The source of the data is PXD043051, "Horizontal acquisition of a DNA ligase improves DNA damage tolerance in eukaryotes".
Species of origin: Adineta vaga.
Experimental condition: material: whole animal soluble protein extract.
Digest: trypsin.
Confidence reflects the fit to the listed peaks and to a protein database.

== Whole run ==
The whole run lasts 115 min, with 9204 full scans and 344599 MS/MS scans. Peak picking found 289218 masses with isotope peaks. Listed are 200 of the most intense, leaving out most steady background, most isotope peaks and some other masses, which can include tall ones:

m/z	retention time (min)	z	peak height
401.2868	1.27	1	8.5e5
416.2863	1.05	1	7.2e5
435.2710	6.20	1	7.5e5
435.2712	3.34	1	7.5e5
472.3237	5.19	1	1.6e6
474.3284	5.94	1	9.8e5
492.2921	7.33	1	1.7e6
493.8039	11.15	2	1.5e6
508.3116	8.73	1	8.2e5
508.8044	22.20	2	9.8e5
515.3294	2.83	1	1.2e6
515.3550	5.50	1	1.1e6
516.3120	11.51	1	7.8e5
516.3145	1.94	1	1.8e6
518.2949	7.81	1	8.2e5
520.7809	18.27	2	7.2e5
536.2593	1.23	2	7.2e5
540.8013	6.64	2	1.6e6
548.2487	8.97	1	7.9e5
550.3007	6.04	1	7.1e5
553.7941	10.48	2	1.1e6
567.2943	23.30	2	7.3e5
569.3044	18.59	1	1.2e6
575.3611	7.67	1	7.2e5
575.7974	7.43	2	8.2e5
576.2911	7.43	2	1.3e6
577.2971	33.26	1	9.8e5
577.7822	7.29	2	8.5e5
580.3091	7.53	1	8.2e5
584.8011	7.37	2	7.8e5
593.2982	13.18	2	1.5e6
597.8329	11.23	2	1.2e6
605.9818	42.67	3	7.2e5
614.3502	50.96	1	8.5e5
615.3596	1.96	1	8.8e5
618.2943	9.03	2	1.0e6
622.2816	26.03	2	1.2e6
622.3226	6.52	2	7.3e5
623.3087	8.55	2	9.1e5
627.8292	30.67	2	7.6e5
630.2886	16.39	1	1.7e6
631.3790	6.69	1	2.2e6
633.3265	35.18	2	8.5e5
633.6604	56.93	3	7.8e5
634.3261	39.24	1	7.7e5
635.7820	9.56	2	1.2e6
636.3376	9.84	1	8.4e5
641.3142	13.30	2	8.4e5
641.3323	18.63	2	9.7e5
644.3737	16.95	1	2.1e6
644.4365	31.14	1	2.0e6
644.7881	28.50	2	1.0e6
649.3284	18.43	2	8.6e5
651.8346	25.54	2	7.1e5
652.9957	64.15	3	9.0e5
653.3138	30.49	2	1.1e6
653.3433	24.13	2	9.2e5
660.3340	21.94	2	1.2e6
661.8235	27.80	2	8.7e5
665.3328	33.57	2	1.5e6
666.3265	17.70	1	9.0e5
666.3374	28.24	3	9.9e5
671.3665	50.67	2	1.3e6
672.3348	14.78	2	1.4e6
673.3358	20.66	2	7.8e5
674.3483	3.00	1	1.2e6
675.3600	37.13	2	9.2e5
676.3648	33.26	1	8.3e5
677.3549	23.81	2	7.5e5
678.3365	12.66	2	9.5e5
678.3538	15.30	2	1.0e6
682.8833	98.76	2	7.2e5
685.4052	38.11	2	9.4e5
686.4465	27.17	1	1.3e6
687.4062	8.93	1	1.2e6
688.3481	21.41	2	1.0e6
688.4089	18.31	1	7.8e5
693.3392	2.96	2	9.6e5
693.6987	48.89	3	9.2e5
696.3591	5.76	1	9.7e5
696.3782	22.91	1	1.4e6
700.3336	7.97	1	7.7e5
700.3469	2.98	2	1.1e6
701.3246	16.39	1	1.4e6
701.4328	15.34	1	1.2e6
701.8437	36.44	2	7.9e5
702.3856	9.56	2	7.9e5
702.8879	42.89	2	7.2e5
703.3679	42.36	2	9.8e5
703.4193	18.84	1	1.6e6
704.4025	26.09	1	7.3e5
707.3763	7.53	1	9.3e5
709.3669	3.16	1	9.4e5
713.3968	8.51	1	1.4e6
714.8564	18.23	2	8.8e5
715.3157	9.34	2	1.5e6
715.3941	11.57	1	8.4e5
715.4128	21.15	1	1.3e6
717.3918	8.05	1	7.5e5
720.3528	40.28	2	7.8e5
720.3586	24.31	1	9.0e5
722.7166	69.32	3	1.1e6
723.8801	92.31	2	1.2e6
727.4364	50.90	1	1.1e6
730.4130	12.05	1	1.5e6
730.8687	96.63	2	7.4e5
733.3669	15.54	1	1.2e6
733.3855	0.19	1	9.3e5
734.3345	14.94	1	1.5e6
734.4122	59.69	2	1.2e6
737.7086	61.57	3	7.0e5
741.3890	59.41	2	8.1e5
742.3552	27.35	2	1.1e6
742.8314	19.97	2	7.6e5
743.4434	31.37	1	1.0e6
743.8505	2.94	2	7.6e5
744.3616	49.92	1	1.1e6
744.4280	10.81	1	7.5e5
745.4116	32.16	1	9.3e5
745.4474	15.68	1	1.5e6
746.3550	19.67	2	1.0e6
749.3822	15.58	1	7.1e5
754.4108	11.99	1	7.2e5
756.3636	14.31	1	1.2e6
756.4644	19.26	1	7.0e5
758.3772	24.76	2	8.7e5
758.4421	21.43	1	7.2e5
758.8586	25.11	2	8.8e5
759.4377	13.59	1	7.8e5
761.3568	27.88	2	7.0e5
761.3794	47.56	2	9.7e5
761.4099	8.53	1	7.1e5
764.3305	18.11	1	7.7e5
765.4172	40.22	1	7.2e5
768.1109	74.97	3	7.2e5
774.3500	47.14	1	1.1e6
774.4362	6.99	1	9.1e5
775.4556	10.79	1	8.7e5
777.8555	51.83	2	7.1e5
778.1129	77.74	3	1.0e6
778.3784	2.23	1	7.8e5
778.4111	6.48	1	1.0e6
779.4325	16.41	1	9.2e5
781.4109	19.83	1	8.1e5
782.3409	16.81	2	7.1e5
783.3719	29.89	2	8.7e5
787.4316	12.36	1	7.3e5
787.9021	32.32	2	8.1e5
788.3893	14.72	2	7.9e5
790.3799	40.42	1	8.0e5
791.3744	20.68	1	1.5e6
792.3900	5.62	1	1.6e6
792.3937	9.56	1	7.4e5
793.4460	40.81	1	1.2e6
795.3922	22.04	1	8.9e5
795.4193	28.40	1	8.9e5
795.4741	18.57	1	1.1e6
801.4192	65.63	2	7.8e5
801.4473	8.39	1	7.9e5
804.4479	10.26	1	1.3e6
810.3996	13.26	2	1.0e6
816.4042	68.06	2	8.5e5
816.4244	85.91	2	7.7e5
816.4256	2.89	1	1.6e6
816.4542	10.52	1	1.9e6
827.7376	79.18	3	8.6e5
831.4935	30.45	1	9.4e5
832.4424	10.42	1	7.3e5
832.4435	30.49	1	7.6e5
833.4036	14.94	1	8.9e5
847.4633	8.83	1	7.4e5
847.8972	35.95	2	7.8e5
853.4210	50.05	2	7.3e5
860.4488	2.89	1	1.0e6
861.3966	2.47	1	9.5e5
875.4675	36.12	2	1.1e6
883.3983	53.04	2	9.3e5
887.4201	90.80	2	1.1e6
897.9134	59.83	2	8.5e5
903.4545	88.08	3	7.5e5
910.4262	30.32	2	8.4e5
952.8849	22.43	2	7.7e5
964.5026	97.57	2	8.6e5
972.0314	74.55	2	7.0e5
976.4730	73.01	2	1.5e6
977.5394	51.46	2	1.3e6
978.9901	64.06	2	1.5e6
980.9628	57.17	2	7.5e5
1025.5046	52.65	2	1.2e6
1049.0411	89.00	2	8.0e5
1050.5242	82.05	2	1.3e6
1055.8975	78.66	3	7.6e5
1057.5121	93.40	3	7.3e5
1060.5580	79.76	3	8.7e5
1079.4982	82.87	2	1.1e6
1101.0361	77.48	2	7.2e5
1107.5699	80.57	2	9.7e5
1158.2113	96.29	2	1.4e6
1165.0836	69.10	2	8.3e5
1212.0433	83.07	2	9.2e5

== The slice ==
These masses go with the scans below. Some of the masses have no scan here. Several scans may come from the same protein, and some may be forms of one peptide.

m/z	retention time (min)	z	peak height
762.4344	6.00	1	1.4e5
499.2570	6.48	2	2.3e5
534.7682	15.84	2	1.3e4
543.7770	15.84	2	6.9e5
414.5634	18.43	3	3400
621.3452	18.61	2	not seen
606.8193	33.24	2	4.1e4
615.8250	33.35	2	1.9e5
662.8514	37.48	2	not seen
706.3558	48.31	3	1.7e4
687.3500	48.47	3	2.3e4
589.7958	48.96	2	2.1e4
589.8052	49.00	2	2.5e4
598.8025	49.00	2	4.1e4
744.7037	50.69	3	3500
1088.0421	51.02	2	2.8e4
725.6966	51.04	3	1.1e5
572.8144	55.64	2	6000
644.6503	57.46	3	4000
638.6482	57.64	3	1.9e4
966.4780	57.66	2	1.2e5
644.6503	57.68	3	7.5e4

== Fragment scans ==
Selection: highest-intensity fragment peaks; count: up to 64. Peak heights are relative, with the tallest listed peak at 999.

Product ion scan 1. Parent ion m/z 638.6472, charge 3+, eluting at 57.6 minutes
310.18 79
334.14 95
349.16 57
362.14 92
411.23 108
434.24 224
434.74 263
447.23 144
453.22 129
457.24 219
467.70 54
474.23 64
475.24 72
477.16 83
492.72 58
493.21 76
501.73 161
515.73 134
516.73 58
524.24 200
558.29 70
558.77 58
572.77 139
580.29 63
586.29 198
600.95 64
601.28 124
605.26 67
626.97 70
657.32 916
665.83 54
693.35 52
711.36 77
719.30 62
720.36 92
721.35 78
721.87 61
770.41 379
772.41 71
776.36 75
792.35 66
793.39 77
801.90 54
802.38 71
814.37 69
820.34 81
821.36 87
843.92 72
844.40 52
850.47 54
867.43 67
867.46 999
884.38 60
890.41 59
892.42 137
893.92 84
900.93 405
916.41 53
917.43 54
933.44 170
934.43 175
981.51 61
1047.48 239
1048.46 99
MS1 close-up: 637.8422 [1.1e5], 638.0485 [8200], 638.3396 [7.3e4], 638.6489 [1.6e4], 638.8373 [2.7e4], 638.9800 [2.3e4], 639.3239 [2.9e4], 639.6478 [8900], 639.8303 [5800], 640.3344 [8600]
Call: LDT[Dehydrated]YDKNTNPIAEFYK 55% / LD[Dehydrated]TYDKNTNPIAEFYK 30%
Protein: GTP:AMP phosphotransferase, mitochondrial (XAT740_LOCUS14113, A0A814I2B4, Adineta ricciae), if the peptide is right
Peak identities for the leading candidate: 310.18: y2, 457.24: y3, 586.29: y4, 657.32: y5, 770.41: y6, 867.46: y7, 434.24: y7 2+, 981.51: y8, 720.36: y12 2+, 801.90: y13 2+, 900.93: y15 2+, 600.95: y15 3+, 933.44: b8, 1047.48: b9, 524.24: b9 2+, 572.77: b10 2+, 711.36: y12-H2O 2+, 793.39: y13-NH3 2+, 892.42: y15-NH3 2+, 814.37: b7-H2O, 916.41: b8-NH3, 515.73: b9-NH3 2+, 362.14: int. DT[Dehydrated]Y, 411.23: int. PIAE, 477.16: int. DT[Dehydrated]YD, 558.29: int. PIAEF

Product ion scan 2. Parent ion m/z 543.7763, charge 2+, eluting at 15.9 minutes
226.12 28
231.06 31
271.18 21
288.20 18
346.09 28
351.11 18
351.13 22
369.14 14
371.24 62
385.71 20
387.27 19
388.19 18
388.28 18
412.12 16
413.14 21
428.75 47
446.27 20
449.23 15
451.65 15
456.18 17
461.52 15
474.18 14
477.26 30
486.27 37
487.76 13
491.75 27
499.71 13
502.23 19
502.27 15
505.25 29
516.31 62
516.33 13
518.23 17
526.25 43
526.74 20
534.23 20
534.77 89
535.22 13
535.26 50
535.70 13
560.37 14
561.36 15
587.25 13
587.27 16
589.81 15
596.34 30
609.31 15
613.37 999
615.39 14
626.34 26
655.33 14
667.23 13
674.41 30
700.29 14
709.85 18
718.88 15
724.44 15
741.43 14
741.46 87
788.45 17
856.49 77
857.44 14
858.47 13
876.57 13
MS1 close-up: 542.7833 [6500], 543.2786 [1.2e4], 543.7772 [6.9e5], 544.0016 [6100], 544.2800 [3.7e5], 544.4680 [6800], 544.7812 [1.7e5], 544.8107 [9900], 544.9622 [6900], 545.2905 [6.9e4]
Call: DDDKPEVIR 99%
Protein: GTP:AMP phosphotransferase, mitochondrial (XAT740_LOCUS14113, A0A814I2B4, Adineta ricciae)
Peak identities: 288.20: y2, 387.27: y3, 516.31: y4, 613.37: y5, 741.46: y6, 371.24: y6 2+, 856.49: y7, 428.75: y7 2+, 486.27: y8 2+, 231.06: b2, 346.09: b3, 474.18: b4, 700.29: b6, 271.18: y2-NH3, 596.34: y5-NH3, 724.44: y6-NH3, 477.26: y8-H2O 2+, 456.18: b4-H2O, 534.77: p-H2O 2+, 535.26: p-NH3 2+

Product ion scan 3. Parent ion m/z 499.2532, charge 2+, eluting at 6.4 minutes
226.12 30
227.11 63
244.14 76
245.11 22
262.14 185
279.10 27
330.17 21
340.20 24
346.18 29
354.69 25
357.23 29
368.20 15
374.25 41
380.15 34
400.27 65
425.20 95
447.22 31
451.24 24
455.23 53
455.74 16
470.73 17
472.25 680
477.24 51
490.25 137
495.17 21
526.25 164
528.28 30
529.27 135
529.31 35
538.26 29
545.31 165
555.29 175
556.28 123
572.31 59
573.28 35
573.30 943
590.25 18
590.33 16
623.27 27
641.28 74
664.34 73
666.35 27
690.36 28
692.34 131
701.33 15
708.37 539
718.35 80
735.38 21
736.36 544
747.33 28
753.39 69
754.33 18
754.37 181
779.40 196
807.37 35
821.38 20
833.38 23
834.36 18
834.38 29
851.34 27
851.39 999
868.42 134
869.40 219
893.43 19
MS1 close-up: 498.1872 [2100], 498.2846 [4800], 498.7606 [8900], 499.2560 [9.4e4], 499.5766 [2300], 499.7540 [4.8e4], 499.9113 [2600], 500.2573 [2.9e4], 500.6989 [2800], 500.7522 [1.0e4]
Call: SRLDTYDK 99%
Protein: GTP:AMP phosphotransferase, mitochondrial (XAT740_LOCUS14113, A0A814I2B4, Adineta ricciae)
Peak identities: 262.14: y2, 425.20: y3, 526.25: y4, 641.28: y5, 754.37: y6, 455.74: y7 2+, 357.23: b3, 472.25: b4, 573.30: b5, 736.36: b6, 851.39: b7, 245.11: y2-NH3, 623.27: y5-H2O, 893.43: y7-NH3, 447.22: y7-NH3 2+, 227.11: b2-NH3, 340.20: b3-NH3, 455.23: b4-NH3, 555.29: b5-H2O, 718.35: b6-H2O, 833.38: b7-H2O, 834.36: b7-NH3, 545.31: a5, 708.37: a6, 490.25: p-H2O 2+, 279.10: int. YD, 330.17: int. LDT, 380.15: int. DTY, 495.17: int. DTYD

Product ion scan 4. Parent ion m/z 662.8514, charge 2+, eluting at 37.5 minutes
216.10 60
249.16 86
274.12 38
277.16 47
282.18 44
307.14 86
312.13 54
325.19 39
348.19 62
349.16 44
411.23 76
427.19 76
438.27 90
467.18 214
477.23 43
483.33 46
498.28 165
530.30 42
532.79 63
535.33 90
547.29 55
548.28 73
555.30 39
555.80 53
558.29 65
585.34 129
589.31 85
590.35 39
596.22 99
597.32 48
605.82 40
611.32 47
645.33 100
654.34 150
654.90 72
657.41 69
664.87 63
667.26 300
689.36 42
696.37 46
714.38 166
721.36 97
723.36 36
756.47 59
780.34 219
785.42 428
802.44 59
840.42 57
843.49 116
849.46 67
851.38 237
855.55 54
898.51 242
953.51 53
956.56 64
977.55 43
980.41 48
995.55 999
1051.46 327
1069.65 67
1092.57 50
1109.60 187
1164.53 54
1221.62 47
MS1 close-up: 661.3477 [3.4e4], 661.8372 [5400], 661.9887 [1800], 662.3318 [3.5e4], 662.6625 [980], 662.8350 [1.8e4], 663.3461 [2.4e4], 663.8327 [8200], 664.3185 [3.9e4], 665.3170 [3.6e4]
Call: NTNPIAEFYKK 99%
Protein: GTP:AMP phosphotransferase, mitochondrial (XAT740_LOCUS14113, A0A814I2B4, Adineta ricciae)
Peak identities: 438.27: y3, 585.34: y4, 714.38: y5, 785.42: y6, 898.51: y7, 995.55: y8, 498.28: y8 2+, 1109.60: y9, 555.30: y9 2+, 216.10: b2, 427.19: b4, 611.32: b6, 696.37: y5-H2O, 977.55: y8-H2O, 1092.57: y9-NH3, 597.32: y10-NH3 2+, 312.13: b3-H2O, 654.34: p-NH3 2+, 282.18: int. PIA, 325.19: int. NPI, 411.23: int. PIAE, 558.29: int. PIAEF, 721.36: int. PIAEFY, 555.80: y9 2+ isotope

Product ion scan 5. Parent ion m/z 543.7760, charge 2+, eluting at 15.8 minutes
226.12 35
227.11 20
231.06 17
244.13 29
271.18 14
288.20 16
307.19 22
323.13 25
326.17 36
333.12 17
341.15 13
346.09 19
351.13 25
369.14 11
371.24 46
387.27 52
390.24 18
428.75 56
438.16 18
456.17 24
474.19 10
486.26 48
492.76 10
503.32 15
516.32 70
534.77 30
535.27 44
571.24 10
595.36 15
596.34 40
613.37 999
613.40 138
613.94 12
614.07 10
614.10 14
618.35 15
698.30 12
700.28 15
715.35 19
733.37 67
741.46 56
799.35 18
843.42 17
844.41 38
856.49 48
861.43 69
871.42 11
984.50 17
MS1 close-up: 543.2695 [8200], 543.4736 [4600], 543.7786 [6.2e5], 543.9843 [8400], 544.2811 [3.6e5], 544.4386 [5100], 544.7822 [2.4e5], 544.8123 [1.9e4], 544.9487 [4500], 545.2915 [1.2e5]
Same precursor as scan 2 and at about the same time. The peaks in common include scan 2's y3, y4, y5, y6, y6 2+, y7, y7 2+ and y8 2+.
Call: DDDKPEVIR 99%
Protein: GTP:AMP phosphotransferase, mitochondrial (XAT740_LOCUS14113, A0A814I2B4, Adineta ricciae)
Peak identities: 288.20: y2, 387.27: y3, 516.32: y4, 613.37: y5, 307.19: y5 2+, 741.46: y6, 371.24: y6 2+, 856.49: y7, 428.75: y7 2+, 486.26: y8 2+, 231.06: b2, 346.09: b3, 474.19: b4, 571.24: b5, 700.28: b6, 799.35: b7, 271.18: y2-NH3, 595.36: y5-H2O, 596.34: y5-NH3, 456.17: b4-H2O, 534.77: p-H2O 2+, 535.27: p-NH3 2+, 244.13: int. DK, 326.17: int. PEV

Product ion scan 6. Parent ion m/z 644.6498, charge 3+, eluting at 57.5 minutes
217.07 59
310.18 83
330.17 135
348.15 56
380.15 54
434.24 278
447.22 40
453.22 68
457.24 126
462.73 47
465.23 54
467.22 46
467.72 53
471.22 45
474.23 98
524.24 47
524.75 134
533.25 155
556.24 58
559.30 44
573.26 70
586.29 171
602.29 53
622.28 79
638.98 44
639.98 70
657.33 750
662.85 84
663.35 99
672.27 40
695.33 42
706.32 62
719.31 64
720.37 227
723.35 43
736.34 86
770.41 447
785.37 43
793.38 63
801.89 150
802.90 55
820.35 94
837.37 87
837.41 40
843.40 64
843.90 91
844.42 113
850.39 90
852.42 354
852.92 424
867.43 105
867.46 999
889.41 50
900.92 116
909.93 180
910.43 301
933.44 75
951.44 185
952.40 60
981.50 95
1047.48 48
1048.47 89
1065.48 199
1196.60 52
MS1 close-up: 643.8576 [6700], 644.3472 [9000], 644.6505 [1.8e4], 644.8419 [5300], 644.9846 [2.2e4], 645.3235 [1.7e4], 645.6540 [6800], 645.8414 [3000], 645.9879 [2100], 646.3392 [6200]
Call: LDTYDKNTNPIAEFYK 99%
Protein: GTP:AMP phosphotransferase, mitochondrial (XAT740_LOCUS14113, A0A814I2B4, Adineta ricciae)
Peak identities: 310.18: y2, 457.24: y3, 586.29: y4, 657.33: y5, 770.41: y6, 867.46: y7, 434.24: y7 2+, 981.50: y8, 1196.60: y10, 662.85: y11 2+, 720.37: y12 2+, 801.89: y13 2+, 852.42: y14 2+, 909.93: y15 2+, 330.17: b3, 850.39: b7, 951.44: b8, 1065.48: b9, 533.25: b9 2+, 793.38: y13-NH3 2+, 843.40: y14-H2O 2+, 843.90: y14-NH3 2+, 900.92: y15-H2O 2+, 933.44: b8-H2O, 467.22: b8-H2O 2+, 1047.48: b9-H2O, 1048.47: b9-NH3, 524.24: b9-H2O 2+, 573.26: b10-NH3 2+, 638.98: p-NH3 3+, 380.15: int. DTY, 467.72: b8-H2O 2+ isotope, 663.35: y11 2+ isotope, 852.92: y14 2+ isotope, 910.43: y15 2+ isotope

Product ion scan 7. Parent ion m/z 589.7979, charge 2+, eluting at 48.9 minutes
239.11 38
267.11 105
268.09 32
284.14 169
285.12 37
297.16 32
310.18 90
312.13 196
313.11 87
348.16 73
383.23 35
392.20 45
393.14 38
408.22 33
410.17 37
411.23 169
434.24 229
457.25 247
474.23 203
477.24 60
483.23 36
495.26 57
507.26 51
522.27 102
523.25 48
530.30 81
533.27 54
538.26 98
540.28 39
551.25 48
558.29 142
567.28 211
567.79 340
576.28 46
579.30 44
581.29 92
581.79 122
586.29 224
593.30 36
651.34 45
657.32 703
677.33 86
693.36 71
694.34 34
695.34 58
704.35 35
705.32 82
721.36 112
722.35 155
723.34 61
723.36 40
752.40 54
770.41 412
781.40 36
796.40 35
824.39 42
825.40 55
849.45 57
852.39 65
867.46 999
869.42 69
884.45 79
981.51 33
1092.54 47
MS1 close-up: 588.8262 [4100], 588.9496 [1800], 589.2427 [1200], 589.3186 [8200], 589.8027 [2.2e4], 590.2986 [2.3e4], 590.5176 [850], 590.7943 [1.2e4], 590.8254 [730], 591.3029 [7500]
Against scan 6, this peptide measures about 753.35 Da lighter. The peaks in common include scan 6's y2, y3, y4, y5, y6, y7, y7 2+ and y8. Moved by the same mass: that scan's b9 to 312.13 (b3 here).
Call: NT[Dehydrated]NPIAEFYK 85%
Protein: GTP:AMP phosphotransferase, mitochondrial (XAT740_LOCUS14113, A0A814I2B4, Adineta ricciae)
Peak identities: 310.18: y2, 457.25: y3, 586.29: y4, 657.32: y5, 770.41: y6, 867.46: y7, 434.24: y7 2+, 981.51: y8, 312.13: b3, 522.27: b5, 593.30: b6, 722.35: b7, 869.42: b8, 752.40: y6-H2O, 849.45: y7-H2O, 576.28: b6-NH3, 705.32: b7-NH3, 852.39: b8-NH3, 284.14: a3, 581.29: p-NH3 2+, 348.16: int. AEF, 408.22: int. T[Dehydrated]NPI, 411.23: int. PIAE, 558.29: int. PIAEF, 721.36: int. PIAEFY, 581.79: p-NH3 2+ isotope

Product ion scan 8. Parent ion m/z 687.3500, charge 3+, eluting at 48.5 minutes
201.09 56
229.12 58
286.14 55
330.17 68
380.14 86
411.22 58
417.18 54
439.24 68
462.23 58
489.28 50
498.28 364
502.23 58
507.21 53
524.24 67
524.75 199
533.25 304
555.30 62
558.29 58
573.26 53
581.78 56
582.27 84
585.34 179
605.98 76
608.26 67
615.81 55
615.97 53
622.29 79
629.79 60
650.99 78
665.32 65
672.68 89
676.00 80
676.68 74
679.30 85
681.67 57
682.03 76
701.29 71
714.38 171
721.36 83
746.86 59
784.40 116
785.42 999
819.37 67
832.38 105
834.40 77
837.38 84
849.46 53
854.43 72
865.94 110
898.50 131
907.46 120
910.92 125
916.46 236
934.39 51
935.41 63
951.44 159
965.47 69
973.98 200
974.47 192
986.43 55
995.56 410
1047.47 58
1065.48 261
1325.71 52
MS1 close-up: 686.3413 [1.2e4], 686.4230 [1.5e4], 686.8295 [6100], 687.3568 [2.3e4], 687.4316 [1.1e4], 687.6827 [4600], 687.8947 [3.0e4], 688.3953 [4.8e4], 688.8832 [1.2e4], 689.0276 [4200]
Relative to scan 6, this peptide measures about 128.10 Da heavier. Recurring here: scan 6's b3, b8, b9 and b9 2+. Shifted by that mass: scan 6's y3 to 585.34 (y4 here), y4 to 714.38 (y5 here), y5 to 785.42 (y6 here), y6 to 898.50 (y7 here), y7 to 995.56 (y8 here).
Call: LDTYDKNTNPIAEFYKK 99%
Protein: GTP:AMP phosphotransferase, mitochondrial (XAT740_LOCUS14113, A0A814I2B4, Adineta ricciae)
Peak identities: 585.34: y4, 714.38: y5, 785.42: y6, 898.50: y7, 995.56: y8, 498.28: y8 2+, 555.30: y9 2+, 784.40: y13 2+, 865.94: y14 2+, 916.46: y15 2+, 973.98: y16 2+, 229.12: b2, 330.17: b3, 608.26: b5, 951.44: b8, 1065.48: b9, 533.25: b9 2+, 581.78: b10 2+, 489.28: y8-H2O 2+, 907.46: y15-H2O 2+, 965.47: y16-NH3 2+, 832.38: b7-H2O, 417.18: b7-NH3 2+, 1047.47: b9-H2O, 524.24: b9-H2O 2+, 573.26: b10-NH3 2+, 629.79: b11-NH3 2+, 665.32: b12-NH3 2+, 681.67: p-NH3 3+, 201.09: int. AE, 411.22: int. PIAE, 558.29: int. PIAEF

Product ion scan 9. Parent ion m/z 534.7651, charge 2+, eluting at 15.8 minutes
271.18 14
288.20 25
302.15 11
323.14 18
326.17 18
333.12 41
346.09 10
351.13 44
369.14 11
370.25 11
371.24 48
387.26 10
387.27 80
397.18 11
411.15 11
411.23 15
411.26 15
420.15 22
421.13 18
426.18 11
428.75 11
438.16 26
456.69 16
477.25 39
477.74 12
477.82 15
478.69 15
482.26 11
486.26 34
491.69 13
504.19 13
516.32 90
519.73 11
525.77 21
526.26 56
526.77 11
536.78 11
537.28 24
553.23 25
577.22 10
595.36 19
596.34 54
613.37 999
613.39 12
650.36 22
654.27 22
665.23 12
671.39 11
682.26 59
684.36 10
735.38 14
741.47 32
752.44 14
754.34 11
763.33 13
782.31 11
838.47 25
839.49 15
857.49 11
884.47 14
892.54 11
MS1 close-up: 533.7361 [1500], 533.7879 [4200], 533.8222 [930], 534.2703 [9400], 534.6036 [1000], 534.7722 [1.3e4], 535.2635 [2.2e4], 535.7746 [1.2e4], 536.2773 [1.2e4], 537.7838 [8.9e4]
Call: no peptide assigned

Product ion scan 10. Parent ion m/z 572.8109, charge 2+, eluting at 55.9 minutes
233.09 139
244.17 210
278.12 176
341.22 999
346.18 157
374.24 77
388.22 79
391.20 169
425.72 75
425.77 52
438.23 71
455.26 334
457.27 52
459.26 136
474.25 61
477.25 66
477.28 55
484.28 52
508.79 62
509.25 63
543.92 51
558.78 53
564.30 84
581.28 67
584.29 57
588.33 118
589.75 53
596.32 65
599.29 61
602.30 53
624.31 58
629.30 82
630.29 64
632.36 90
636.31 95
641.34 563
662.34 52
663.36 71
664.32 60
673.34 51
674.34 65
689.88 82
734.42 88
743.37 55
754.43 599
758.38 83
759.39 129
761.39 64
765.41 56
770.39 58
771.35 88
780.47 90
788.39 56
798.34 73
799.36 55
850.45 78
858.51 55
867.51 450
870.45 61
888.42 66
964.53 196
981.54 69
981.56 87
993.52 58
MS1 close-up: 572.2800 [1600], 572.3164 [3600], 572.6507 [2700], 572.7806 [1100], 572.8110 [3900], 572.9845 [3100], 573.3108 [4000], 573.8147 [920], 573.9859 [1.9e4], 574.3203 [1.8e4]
Call: YNLLWNPPK 99%
Protein: GTP:AMP phosphotransferase, mitochondrial (XAT740_LOCUS14113, A0A814I2B4, Adineta ricciae)
Peak identities: 244.17: y2, 341.22: y3, 455.26: y4, 641.34: y5, 754.43: y6, 867.51: y7, 981.54: y8, 278.12: b2, 391.20: b3, 438.23: y4-NH3, 964.53: y8-NH3, 673.34: b5-NH3, 564.30: p-NH3 2+

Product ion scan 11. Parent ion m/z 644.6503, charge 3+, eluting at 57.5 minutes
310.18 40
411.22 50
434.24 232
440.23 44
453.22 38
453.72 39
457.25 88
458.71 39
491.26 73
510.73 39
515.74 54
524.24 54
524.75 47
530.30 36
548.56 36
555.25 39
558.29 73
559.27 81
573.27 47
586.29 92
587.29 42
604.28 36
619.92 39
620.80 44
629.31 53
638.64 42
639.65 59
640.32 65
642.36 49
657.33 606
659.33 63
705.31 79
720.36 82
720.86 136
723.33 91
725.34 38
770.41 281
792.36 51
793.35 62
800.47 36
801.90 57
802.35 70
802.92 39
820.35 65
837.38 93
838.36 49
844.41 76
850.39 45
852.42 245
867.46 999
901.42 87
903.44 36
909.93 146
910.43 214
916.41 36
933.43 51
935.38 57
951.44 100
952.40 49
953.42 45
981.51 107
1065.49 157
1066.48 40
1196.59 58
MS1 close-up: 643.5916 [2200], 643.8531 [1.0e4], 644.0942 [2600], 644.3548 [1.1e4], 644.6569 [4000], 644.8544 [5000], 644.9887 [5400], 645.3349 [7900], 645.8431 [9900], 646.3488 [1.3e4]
Same precursor as scan 6 and at about the same time. The peaks in common include that scan's y7, y7 2+, y8, y10, y12 2+, y13 2+, y14 2+ and y15 2+.
Call: LDTYDKNTNPIAEFYK 99%
Protein: GTP:AMP phosphotransferase, mitochondrial (XAT740_LOCUS14113, A0A814I2B4, Adineta ricciae)
Peak identities: 310.18: y2, 457.25: y3, 586.29: y4, 657.33: y5, 770.41: y6, 867.46: y7, 434.24: y7 2+, 981.51: y8, 491.26: y8 2+, 1196.59: y10, 720.36: y12 2+, 801.90: y13 2+, 852.42: y14 2+, 909.93: y15 2+, 850.39: b7, 951.44: b8, 1065.49: b9, 901.42: y15-NH3 2+, 933.43: b8-H2O, 524.24: b9-H2O 2+, 629.31: b11-H2O 2+, 638.64: p-H2O 3+, 411.22: int. PIAE, 558.29: int. PIAEF, 720.86: y12 2+ isotope, 910.43: y15 2+ isotope

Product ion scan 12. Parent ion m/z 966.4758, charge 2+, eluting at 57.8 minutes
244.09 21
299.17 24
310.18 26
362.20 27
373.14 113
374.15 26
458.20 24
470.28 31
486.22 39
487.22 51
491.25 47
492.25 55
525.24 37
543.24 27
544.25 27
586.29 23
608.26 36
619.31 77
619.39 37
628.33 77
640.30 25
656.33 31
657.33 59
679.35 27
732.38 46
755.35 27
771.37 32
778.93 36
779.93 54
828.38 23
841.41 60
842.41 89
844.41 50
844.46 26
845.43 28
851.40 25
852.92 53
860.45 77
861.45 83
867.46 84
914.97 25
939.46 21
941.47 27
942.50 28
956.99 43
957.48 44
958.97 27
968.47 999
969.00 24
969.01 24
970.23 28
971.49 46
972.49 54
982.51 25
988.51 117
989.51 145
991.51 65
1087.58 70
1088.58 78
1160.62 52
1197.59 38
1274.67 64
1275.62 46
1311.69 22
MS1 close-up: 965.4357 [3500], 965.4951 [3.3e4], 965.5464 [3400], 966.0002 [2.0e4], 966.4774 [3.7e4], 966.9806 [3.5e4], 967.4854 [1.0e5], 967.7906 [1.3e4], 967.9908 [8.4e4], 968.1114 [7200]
The same neutral mass as scan 11, at another charge and at about the same time. The peaks in common include scan 11's y2, y4, y5 and y7.
Call: LDTYDKNTNPIAEFYK 90%
Protein: GTP:AMP phosphotransferase, mitochondrial (XAT740_LOCUS14113, A0A814I2B4, Adineta ricciae)
Peak identities: 310.18: y2, 586.29: y4, 657.33: y5, 867.46: y7, 608.26: b5, 1275.62: b11, 640.30: y5-NH3, 957.48: p-H2O 2+

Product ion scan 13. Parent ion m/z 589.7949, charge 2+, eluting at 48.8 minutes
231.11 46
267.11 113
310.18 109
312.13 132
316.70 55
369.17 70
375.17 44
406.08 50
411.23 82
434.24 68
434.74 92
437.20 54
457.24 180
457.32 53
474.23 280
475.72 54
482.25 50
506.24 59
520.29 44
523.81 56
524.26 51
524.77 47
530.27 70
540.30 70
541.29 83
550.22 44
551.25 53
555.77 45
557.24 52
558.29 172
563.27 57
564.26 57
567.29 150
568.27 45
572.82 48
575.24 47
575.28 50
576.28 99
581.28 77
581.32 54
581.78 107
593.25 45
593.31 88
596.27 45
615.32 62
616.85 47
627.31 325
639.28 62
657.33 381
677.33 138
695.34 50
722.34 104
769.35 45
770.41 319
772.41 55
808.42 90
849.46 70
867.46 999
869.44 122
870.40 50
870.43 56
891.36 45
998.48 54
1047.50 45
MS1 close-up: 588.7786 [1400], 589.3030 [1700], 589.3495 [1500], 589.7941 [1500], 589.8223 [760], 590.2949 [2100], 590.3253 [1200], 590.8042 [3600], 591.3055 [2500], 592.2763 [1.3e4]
The same precursor as scan 7 and at about the same time. Recurring here: scan 7's b6, b7, y2, y3, y5, y6, y7 and y7 2+.
Call: NT[Dehydrated]NPIAEFYK 85%
Protein: GTP:AMP phosphotransferase, mitochondrial (XAT740_LOCUS14113, A0A814I2B4, Adineta ricciae)
Peak identities: 310.18: y2, 457.24: y3, 657.33: y5, 770.41: y6, 867.46: y7, 434.24: y7 2+, 312.13: b3, 593.31: b6, 722.34: b7, 568.27: y4-H2O, 849.46: y7-H2O, 482.25: y8-H2O 2+, 1047.50: y9-NH3, 524.26: y9-NH3 2+, 576.28: b6-NH3, 581.28: p-NH3 2+, 558.29: int. PIAEF, 581.78: p-NH3 2+ isotope

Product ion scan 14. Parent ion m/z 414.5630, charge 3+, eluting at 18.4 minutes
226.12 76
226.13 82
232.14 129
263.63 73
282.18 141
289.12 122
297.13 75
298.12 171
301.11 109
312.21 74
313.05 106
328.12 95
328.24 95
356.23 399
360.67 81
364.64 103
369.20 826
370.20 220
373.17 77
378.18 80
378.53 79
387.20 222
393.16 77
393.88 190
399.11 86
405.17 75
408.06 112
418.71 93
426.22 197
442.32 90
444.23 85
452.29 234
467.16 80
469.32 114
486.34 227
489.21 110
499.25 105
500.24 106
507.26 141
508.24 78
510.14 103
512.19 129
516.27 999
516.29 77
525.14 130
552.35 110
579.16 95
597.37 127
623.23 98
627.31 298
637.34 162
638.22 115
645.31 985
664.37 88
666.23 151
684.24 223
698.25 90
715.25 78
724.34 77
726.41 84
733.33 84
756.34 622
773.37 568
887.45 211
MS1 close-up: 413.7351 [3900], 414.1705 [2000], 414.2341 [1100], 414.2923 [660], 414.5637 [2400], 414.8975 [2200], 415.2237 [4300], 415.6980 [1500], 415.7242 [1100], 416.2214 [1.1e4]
Call: KNILQEFHGR 99%
Protein: GTP:AMP phosphotransferase, mitochondrial (XAT740_LOCUS14113, A0A814I2B4, Adineta ricciae)
Peak identities: 232.14: y2, 369.20: y3, 516.27: y4, 645.31: y5, 773.37: y6, 356.23: b3, 469.32: b4, 597.37: b5, 726.41: b6, 499.25: y4-NH3, 627.31: y5-H2O, 756.34: y6-NH3, 378.18: y6-H2O 2+, 226.12: b2-NH3, 452.29: b4-NH3, 328.24: a3

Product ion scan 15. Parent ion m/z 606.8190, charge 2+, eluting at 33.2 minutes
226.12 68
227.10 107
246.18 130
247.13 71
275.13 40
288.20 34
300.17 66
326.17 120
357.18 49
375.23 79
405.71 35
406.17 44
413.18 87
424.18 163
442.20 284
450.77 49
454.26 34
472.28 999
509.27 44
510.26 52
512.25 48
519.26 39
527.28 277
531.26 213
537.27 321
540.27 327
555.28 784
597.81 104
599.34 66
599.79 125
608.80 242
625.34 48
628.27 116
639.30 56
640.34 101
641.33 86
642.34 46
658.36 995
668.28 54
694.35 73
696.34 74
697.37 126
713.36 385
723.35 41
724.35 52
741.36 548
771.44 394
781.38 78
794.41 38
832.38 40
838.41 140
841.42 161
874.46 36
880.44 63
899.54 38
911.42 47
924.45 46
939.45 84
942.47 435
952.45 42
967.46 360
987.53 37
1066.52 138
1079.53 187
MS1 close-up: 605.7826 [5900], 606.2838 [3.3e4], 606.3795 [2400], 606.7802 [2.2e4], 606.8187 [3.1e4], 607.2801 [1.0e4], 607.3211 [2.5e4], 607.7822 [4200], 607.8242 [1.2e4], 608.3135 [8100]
Call: ES[Dehydrated]DKIWPEVK 35% / ESD[Dehydrated]KIWPEVK 25% / E[Dehydrated]SDKIWPEVK 25%
Protein: GTP:AMP phosphotransferase, mitochondrial (XAT740_LOCUS14113, A0A814I2B4, Adineta ricciae)
Peak identities for the leading candidate: 246.18: y2, 375.23: y3, 472.28: y4, 658.36: y5, 771.44: y6, 899.54: y7, 442.20: b4, 555.28: b5, 741.36: b6, 838.41: b7, 967.46: b8, 1066.52: b9, 640.34: y5-H2O, 641.33: y5-NH3, 424.18: b4-H2O, 537.27: b5-H2O, 723.35: b6-H2O, 527.28: a5, 713.36: a6, 939.45: a8, 597.81: p-H2O 2+, 227.10: int. PE, 300.17: int. IW, 326.17: int. PEV, 413.18: int. WPE, 512.25: int. WPEV

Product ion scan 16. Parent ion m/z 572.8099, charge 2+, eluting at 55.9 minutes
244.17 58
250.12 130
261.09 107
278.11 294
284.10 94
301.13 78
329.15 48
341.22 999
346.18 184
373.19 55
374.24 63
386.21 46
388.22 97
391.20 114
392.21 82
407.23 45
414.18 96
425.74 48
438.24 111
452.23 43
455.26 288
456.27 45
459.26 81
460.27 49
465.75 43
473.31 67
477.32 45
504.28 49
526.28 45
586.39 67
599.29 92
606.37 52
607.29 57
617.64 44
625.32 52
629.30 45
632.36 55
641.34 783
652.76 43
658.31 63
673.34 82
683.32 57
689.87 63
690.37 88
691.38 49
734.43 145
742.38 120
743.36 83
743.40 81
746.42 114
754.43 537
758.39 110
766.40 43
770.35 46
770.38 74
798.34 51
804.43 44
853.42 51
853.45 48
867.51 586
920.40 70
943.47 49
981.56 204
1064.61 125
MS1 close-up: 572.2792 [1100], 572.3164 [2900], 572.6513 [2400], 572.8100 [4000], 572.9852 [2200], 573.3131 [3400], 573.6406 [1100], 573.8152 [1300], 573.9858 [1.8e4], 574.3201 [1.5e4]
Same precursor as scan 10 and at about the same time. Recurring here: scan 10's b3, y2, y3, y4, y5, y6, y7 and y8.
Call: YNLLWNPPK 99%
Protein: GTP:AMP phosphotransferase, mitochondrial (XAT740_LOCUS14113, A0A814I2B4, Adineta ricciae)
Peak identities: 244.17: y2, 341.22: y3, 455.26: y4, 641.34: y5, 754.43: y6, 867.51: y7, 981.56: y8, 278.11: b2, 391.20: b3, 504.28: b4, 690.37: b5, 438.24: y4-NH3, 425.74: y7-NH3 2+, 261.09: b2-NH3, 373.19: b3-H2O, 673.34: b5-NH3, 250.12: a2, 301.13: int. WN

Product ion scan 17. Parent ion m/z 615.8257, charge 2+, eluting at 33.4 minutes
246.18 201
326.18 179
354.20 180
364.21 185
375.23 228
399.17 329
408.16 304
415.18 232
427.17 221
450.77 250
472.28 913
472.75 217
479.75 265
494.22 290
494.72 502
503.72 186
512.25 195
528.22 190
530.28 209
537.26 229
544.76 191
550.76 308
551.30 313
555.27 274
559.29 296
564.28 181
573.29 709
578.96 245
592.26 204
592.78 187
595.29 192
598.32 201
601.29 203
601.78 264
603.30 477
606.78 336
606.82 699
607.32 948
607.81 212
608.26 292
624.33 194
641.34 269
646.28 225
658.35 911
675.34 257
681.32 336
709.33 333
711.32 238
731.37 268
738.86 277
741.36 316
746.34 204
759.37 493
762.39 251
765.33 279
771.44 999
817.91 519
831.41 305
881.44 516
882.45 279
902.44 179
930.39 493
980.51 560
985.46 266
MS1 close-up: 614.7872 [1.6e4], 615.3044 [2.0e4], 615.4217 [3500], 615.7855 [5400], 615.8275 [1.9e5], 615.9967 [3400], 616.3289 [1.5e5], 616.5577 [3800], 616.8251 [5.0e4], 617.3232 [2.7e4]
Call: ESDKIWPEVK 99%
Protein: GTP:AMP phosphotransferase, mitochondrial (XAT740_LOCUS14113, A0A814I2B4, Adineta ricciae)
Peak identities: 246.18: y2, 375.23: y3, 472.28: y4, 658.35: y5, 771.44: y6, 551.30: y9 2+, 573.29: b5, 759.37: b6, 985.46: b8, 641.34: y5-NH3, 555.27: b5-H2O, 741.36: b6-H2O, 731.37: a6, 606.82: p-H2O 2+, 512.25: int. WPEV

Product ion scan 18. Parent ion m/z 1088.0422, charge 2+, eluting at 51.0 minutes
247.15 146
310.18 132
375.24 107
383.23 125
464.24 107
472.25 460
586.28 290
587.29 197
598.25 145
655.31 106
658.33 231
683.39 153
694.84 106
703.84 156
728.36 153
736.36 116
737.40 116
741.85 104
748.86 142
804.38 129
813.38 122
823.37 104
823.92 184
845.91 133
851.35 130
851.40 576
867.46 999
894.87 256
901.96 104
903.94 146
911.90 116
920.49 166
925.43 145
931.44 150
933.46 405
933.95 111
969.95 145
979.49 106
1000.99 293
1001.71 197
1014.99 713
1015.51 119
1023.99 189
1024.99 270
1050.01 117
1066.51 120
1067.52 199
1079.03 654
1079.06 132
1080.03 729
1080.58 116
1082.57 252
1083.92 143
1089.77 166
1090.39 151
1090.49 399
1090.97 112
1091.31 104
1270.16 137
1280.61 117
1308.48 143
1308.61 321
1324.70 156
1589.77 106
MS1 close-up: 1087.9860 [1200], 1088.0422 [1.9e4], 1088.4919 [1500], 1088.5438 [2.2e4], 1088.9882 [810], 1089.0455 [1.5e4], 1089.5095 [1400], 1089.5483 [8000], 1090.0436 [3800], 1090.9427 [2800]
Against scan 12, this peptide measures about 243.13 Da heavier. Recurring here: that scan's y2, y4 and y7. Moved by the same mass: scan 12's b5 to 851.40 (b7 here).
Call: SRLDTYDKNTNPIAEFYK 99%
Protein: GTP:AMP phosphotransferase, mitochondrial (XAT740_LOCUS14113, A0A814I2B4, Adineta ricciae)
Peak identities: 310.18: y2, 586.28: y4, 867.46: y7, 1082.57: y9, 1324.70: y11, 472.25: b4, 736.36: b6, 851.40: b7, 979.49: b8, 1308.61: b11, 1589.77: b14, 933.46: b16 2+, 1014.99: b17 2+, 694.84: b12-NH3 2+, 1079.03: p-H2O 2+

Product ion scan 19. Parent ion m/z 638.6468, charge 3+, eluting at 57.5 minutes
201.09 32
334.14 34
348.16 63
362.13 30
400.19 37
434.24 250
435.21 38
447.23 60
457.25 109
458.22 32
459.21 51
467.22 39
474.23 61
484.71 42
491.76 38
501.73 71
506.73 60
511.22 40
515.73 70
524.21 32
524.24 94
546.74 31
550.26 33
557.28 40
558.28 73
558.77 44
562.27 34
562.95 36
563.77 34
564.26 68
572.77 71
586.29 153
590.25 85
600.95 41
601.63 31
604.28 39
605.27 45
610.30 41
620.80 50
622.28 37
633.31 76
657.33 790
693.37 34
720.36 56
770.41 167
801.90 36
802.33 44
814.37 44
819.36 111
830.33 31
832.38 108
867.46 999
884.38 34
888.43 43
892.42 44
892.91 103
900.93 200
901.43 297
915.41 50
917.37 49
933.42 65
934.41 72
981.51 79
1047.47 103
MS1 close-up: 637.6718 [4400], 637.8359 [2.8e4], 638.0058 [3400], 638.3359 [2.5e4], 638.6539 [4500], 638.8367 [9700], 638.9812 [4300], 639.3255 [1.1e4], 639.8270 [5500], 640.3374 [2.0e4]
Against scan 6, this peptide measures about 18.01 Da lighter. Recurring here: scan 6's y4, y5, y6, y7, y7 2+, y8, y12 2+ and y13 2+. Shifted by that mass, divided by the ion's charge: scan 6's b7 to 832.38, b8 to 933.42, b9 to 1047.47, b9 2+ to 524.24, y15 2+ to 900.93.
Call: LDT[Dehydrated]YDKNTNPIAEFYK 55% / LD[Dehydrated]TYDKNTNPIAEFYK 30%
Protein: GTP:AMP phosphotransferase, mitochondrial (XAT740_LOCUS14113, A0A814I2B4, Adineta ricciae)
Peak identities for the leading candidate: 457.25: y3, 586.29: y4, 657.33: y5, 770.41: y6, 867.46: y7, 434.24: y7 2+, 981.51: y8, 720.36: y12 2+, 801.90: y13 2+, 900.93: y15 2+, 600.95: y15 3+, 590.25: b5, 832.38: b7, 933.42: b8, 467.22: b8 2+, 1047.47: b9, 524.24: b9 2+, 572.77: b10 2+, 892.42: y15-NH3 2+, 814.37: b7-H2O, 915.41: b8-H2O, 458.22: b8-H2O 2+, 515.73: b9-NH3 2+, 563.77: b10-H2O 2+, 564.26: b10-NH3 2+, 620.80: b11-NH3 2+, 201.09: int. AE, 348.16: int. AEF, 511.22: int. AEFY, 901.43: y15 2+ isotope

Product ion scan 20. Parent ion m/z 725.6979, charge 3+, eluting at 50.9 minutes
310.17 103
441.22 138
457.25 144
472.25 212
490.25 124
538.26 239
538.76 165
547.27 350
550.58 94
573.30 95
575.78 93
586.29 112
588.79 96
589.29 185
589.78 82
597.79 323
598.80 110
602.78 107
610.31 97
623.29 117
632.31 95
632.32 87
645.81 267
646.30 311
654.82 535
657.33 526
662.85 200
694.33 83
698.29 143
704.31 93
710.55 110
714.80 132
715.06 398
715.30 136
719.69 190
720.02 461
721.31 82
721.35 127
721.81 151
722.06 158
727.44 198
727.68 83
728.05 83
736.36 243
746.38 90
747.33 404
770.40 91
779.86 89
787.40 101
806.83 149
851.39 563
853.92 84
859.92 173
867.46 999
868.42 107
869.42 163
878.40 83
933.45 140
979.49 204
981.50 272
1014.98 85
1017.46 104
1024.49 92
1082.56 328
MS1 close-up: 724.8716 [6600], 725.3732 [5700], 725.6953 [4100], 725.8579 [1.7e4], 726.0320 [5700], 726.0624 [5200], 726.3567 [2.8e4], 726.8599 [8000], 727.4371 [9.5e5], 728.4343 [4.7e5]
The same neutral mass as scan 18, in a different charge state and at about the same time. Recurring here: that scan's b7, b8, b16 2+, b17 2+, y2, y4, y7 and y9.
Call: SRLDTYDKNTNPIAEFYK 99%
Protein: GTP:AMP phosphotransferase, mitochondrial (XAT740_LOCUS14113, A0A814I2B4, Adineta ricciae)
Peak identities: 310.17: y2, 457.25: y3, 586.29: y4, 657.33: y5, 770.40: y6, 867.46: y7, 981.50: y8, 1082.56: y9, 598.80: y10 2+, 662.85: y11 2+, 472.25: b4, 573.30: b5, 736.36: b6, 851.39: b7, 979.49: b8, 490.25: b8 2+, 547.27: b9 2+, 597.79: b10 2+, 654.82: b11 2+, 859.92: b15 2+, 933.45: b16 2+, 1014.98: b17 2+, 538.26: b9-H2O 2+, 538.76: b9-NH3 2+, 588.79: b10-H2O 2+, 589.29: b10-NH3 2+, 645.81: b11-H2O 2+, 646.30: b11-NH3 2+, 694.33: b12-H2O 2+, 719.69: p-H2O 3+, 720.02: p-NH3 3+

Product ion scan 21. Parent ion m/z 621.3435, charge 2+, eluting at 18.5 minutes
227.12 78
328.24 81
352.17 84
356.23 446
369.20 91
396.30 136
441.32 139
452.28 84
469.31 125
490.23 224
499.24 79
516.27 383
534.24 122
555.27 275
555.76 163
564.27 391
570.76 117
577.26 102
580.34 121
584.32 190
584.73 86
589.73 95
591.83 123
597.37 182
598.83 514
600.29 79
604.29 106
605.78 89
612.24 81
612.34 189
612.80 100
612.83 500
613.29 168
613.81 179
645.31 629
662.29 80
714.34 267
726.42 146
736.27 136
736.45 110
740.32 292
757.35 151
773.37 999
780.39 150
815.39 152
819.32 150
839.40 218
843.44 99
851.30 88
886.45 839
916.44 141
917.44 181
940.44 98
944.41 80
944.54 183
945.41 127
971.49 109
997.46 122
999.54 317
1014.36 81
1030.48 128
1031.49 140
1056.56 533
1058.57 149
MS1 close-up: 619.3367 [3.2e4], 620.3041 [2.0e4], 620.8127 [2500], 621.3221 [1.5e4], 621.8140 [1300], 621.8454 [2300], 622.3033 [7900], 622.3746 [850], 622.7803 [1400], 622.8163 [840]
Same neutral mass as scan 14, in a different charge state and at about the same time. Shared peaks include scan 14's b3, b4, b5, b6, y3, y4, y5 and y6.
Call: KNILQEFHGR 99%
Protein: GTP:AMP phosphotransferase, mitochondrial (XAT740_LOCUS14113, A0A814I2B4, Adineta ricciae)
Peak identities: 369.20: y3, 516.27: y4, 645.31: y5, 773.37: y6, 886.45: y7, 999.54: y8, 356.23: b3, 469.31: b4, 597.37: b5, 726.42: b6, 352.17: y3-NH3, 499.24: y4-NH3, 580.34: b5-NH3, 328.24: a3, 441.32: a4, 612.34: p-H2O 2+, 612.83: p-NH3 2+

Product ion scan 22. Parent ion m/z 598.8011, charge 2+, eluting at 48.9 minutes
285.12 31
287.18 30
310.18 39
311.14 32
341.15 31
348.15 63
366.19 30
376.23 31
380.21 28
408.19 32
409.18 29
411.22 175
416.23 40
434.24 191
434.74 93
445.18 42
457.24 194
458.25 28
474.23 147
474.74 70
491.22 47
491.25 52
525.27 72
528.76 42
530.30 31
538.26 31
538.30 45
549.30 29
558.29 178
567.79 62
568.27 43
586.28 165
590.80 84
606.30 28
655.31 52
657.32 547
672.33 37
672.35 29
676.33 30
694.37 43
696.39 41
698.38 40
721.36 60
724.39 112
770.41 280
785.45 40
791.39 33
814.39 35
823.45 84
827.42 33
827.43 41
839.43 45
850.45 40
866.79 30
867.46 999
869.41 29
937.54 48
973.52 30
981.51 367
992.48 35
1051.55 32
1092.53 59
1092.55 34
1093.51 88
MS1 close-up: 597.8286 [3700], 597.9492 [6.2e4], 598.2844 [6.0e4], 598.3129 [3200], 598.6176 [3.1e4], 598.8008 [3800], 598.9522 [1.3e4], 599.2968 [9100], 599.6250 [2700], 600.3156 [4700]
Against scan 7, this peptide measures about 18.01 Da heavier. The peaks in common include scan 7's y2, y3, y4, y5, y6, y7, y7 2+ and y8.
Call: NTNPIAEFYK 99%
Protein: GTP:AMP phosphotransferase, mitochondrial (XAT740_LOCUS14113, A0A814I2B4, Adineta ricciae)
Peak identities: 310.18: y2, 457.24: y3, 586.28: y4, 657.32: y5, 770.41: y6, 867.46: y7, 434.24: y7 2+, 981.51: y8, 491.25: y8 2+, 568.27: y4-H2O, 409.18: b4-H2O, 869.41: b8-H2O, 311.14: int. FY, 348.15: int. AEF, 411.22: int. PIAE, 558.29: int. PIAEF, 721.36: int. PIAEFY

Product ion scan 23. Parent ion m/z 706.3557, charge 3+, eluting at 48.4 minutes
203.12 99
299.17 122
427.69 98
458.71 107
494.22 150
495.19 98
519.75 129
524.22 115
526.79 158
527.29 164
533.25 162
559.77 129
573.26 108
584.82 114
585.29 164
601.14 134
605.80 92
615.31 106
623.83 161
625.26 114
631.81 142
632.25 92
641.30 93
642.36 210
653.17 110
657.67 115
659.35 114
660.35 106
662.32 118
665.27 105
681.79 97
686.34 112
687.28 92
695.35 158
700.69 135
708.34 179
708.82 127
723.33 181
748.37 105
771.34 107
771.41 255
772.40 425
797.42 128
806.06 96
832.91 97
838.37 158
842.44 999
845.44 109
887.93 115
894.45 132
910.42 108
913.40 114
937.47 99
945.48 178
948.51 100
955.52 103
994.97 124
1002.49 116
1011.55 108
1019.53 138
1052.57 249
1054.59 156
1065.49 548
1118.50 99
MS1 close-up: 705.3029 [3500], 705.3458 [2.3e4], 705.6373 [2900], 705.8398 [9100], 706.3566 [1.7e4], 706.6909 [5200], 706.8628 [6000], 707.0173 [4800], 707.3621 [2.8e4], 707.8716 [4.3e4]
Call: LDTYDKNTNPIAEFYK[Carbamidomethyl]K 35%
Protein: GTP:AMP phosphotransferase, mitochondrial (XAT740_LOCUS14113, A0A814I2B4, Adineta ricciae), if the peptide is right
Peak identities: 642.36: y4, 771.41: y5, 842.44: y6, 955.52: y7, 1052.57: y8, 526.79: y8 2+, 894.45: y14 2+, 1002.49: y16 2+, 1065.49: b9, 533.25: b9 2+, 573.26: b10-NH3 2+, 700.69: p-NH3 3+, 527.29: y8 2+ isotope

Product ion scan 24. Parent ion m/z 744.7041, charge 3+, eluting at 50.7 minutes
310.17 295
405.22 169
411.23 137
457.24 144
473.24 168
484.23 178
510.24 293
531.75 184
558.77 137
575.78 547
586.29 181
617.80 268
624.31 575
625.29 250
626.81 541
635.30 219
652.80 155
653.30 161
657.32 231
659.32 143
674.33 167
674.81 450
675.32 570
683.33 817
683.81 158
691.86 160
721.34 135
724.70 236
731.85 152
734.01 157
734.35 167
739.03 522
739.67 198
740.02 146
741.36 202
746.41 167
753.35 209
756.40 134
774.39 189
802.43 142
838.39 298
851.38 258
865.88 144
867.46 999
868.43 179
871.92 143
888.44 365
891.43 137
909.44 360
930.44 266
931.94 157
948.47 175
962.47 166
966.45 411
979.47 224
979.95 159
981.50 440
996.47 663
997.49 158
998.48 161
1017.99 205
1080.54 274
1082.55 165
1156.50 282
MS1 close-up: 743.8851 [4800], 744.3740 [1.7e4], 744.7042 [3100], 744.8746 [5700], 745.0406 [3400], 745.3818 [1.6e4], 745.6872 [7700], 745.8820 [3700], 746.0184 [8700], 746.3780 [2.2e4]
Relative to scan 20, this peptide measures about 57.02 Da heavier. Shared peaks include scan 20's b7, y2, y4, y5, y7, y8 and y9. Shifted by that mass, divided by the ion's charge: scan 20's b9 2+ to 575.78, b11 2+ to 683.33, b15 2+ to 888.44.
Call: SRLDTYDK[Carbamidomethyl]NTNPIAEFYK 70%
Protein: GTP:AMP phosphotransferase, mitochondrial (XAT740_LOCUS14113, A0A814I2B4, Adineta ricciae), if the peptide is right
Peak identities: 310.17: y2, 586.29: y4, 657.32: y5, 867.46: y7, 981.50: y8, 1082.55: y9, 851.38: b7, 575.78: b9 2+, 683.33: b11 2+, 731.85: b12 2+, 888.44: b15 2+, 871.92: y14-H2O 2+, 510.24: b8-NH3 2+, 617.80: b10-NH3 2+, 674.33: b11-H2O 2+, 674.81: b11-NH3 2+, 739.03: p-NH3 3+

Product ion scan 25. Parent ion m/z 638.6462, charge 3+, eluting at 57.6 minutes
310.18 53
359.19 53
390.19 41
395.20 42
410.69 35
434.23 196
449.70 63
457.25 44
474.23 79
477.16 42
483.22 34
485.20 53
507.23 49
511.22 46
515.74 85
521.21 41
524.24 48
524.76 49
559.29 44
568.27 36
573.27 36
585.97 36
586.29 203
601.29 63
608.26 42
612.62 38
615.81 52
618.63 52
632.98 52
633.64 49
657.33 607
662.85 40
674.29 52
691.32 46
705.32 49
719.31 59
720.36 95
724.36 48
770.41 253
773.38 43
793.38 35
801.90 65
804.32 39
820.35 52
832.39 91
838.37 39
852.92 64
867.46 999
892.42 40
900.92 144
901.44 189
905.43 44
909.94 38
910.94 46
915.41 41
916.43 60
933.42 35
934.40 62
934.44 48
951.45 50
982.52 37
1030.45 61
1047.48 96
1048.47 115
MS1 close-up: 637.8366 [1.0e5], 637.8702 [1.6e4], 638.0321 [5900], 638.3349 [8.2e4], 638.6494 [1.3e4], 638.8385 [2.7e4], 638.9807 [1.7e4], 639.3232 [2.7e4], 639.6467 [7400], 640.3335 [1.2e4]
Relative to scan 6, the neutral mass is about 18.01 Da lighter. The peaks in common include scan 6's y4, y5, y6, y7, y7 2+, y11 2+, y12 2+ and y13 2+. Shifted by that mass, divided by the ion's charge: scan 6's b7 to 832.39, b8 to 933.42, b9 to 1047.48, b9 2+ to 524.24, y15 2+ to 900.92.
Call: LDT[Dehydrated]YDKNTNPIAEFYK 55% / LD[Dehydrated]TYDKNTNPIAEFYK 30%
Protein: GTP:AMP phosphotransferase, mitochondrial (XAT740_LOCUS14113, A0A814I2B4, Adineta ricciae)
Peak identities for the leading candidate: 310.18: y2, 457.25: y3, 586.29: y4, 657.33: y5, 770.41: y6, 867.46: y7, 434.23: y7 2+, 662.85: y11 2+, 720.36: y12 2+, 801.90: y13 2+, 900.92: y15 2+, 832.39: b7, 933.42: b8, 1047.48: b9, 524.24: b9 2+, 568.27: y4-H2O, 793.38: y13-NH3 2+, 892.42: y15-NH3 2+, 915.41: b8-H2O, 1030.45: b9-NH3, 515.74: b9-NH3 2+, 905.43: a8, 632.98: p-NH3 3+, 477.16: int. DT[Dehydrated]YD, 511.22: int. AEFY

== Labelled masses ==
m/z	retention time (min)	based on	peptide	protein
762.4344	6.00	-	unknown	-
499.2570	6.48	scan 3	SRLDTYDK	GTP:AMP phosphotransferase, mitochondrial (A0A814I2B4)
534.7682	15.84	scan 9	unknown	-
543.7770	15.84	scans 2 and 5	DDDKPEVIR	GTP:AMP phosphotransferase, mitochondrial (A0A814I2B4)
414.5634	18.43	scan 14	KNILQEFHGR	GTP:AMP phosphotransferase, mitochondrial (A0A814I2B4)
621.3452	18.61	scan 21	KNILQEFHGR	GTP:AMP phosphotransferase, mitochondrial (A0A814I2B4)
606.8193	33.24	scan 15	ES[Dehydrated]DKIWPEVK (site uncertain)	GTP:AMP phosphotransferase, mitochondrial (A0A814I2B4)
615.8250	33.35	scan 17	ESDKIWPEVK	GTP:AMP phosphotransferase, mitochondrial (A0A814I2B4)
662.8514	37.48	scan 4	NTNPIAEFYKK	GTP:AMP phosphotransferase, mitochondrial (A0A814I2B4)
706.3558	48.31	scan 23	LDTYDKNTNPIAEFYK[Carbamidomethyl]K (only a guess)	GTP:AMP phosphotransferase, mitochondrial (A0A814I2B4), if the peptide is right
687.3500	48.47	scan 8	LDTYDKNTNPIAEFYKK	GTP:AMP phosphotransferase, mitochondrial (A0A814I2B4)
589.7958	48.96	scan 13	NT[Dehydrated]NPIAEFYK	GTP:AMP phosphotransferase, mitochondrial (A0A814I2B4)
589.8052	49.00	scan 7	NT[Dehydrated]NPIAEFYK	GTP:AMP phosphotransferase, mitochondrial (A0A814I2B4)
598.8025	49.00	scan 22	NTNPIAEFYK	GTP:AMP phosphotransferase, mitochondrial (A0A814I2B4)
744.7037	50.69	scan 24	SRLDTYDK[Carbamidomethyl]NTNPIAEFYK (uncertain)	GTP:AMP phosphotransferase, mitochondrial (A0A814I2B4), if the peptide is right
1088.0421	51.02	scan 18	SRLDTYDKNTNPIAEFYK	GTP:AMP phosphotransferase, mitochondrial (A0A814I2B4)
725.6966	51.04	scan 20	SRLDTYDKNTNPIAEFYK	GTP:AMP phosphotransferase, mitochondrial (A0A814I2B4)
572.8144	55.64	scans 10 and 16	YNLLWNPPK	GTP:AMP phosphotransferase, mitochondrial (A0A814I2B4)
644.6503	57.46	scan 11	LDTYDKNTNPIAEFYK	GTP:AMP phosphotransferase, mitochondrial (A0A814I2B4)
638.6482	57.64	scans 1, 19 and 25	LDT[Dehydrated]YDKNTNPIAEFYK (site uncertain)	GTP:AMP phosphotransferase, mitochondrial (A0A814I2B4)
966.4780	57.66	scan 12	LDTYDKNTNPIAEFYK	GTP:AMP phosphotransferase, mitochondrial (A0A814I2B4)
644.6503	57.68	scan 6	LDTYDKNTNPIAEFYK	GTP:AMP phosphotransferase, mitochondrial (A0A814I2B4)

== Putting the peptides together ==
- Scans 2, 3, 4, 5, 6, 7, 8, 10, 11, 12, 13, 14, 15, 16, 17, 18, 19, 20, 21, 22 and 25: 10 peptides of GTP:AMP phosphotransferase, mitochondrial (XAT740_LOCUS14113, A0A814I2B4, Adineta ricciae). These scans cover residues 137-145 and 161-208 of its 224 residues. Scans 1, 23 and 24 may belong here too.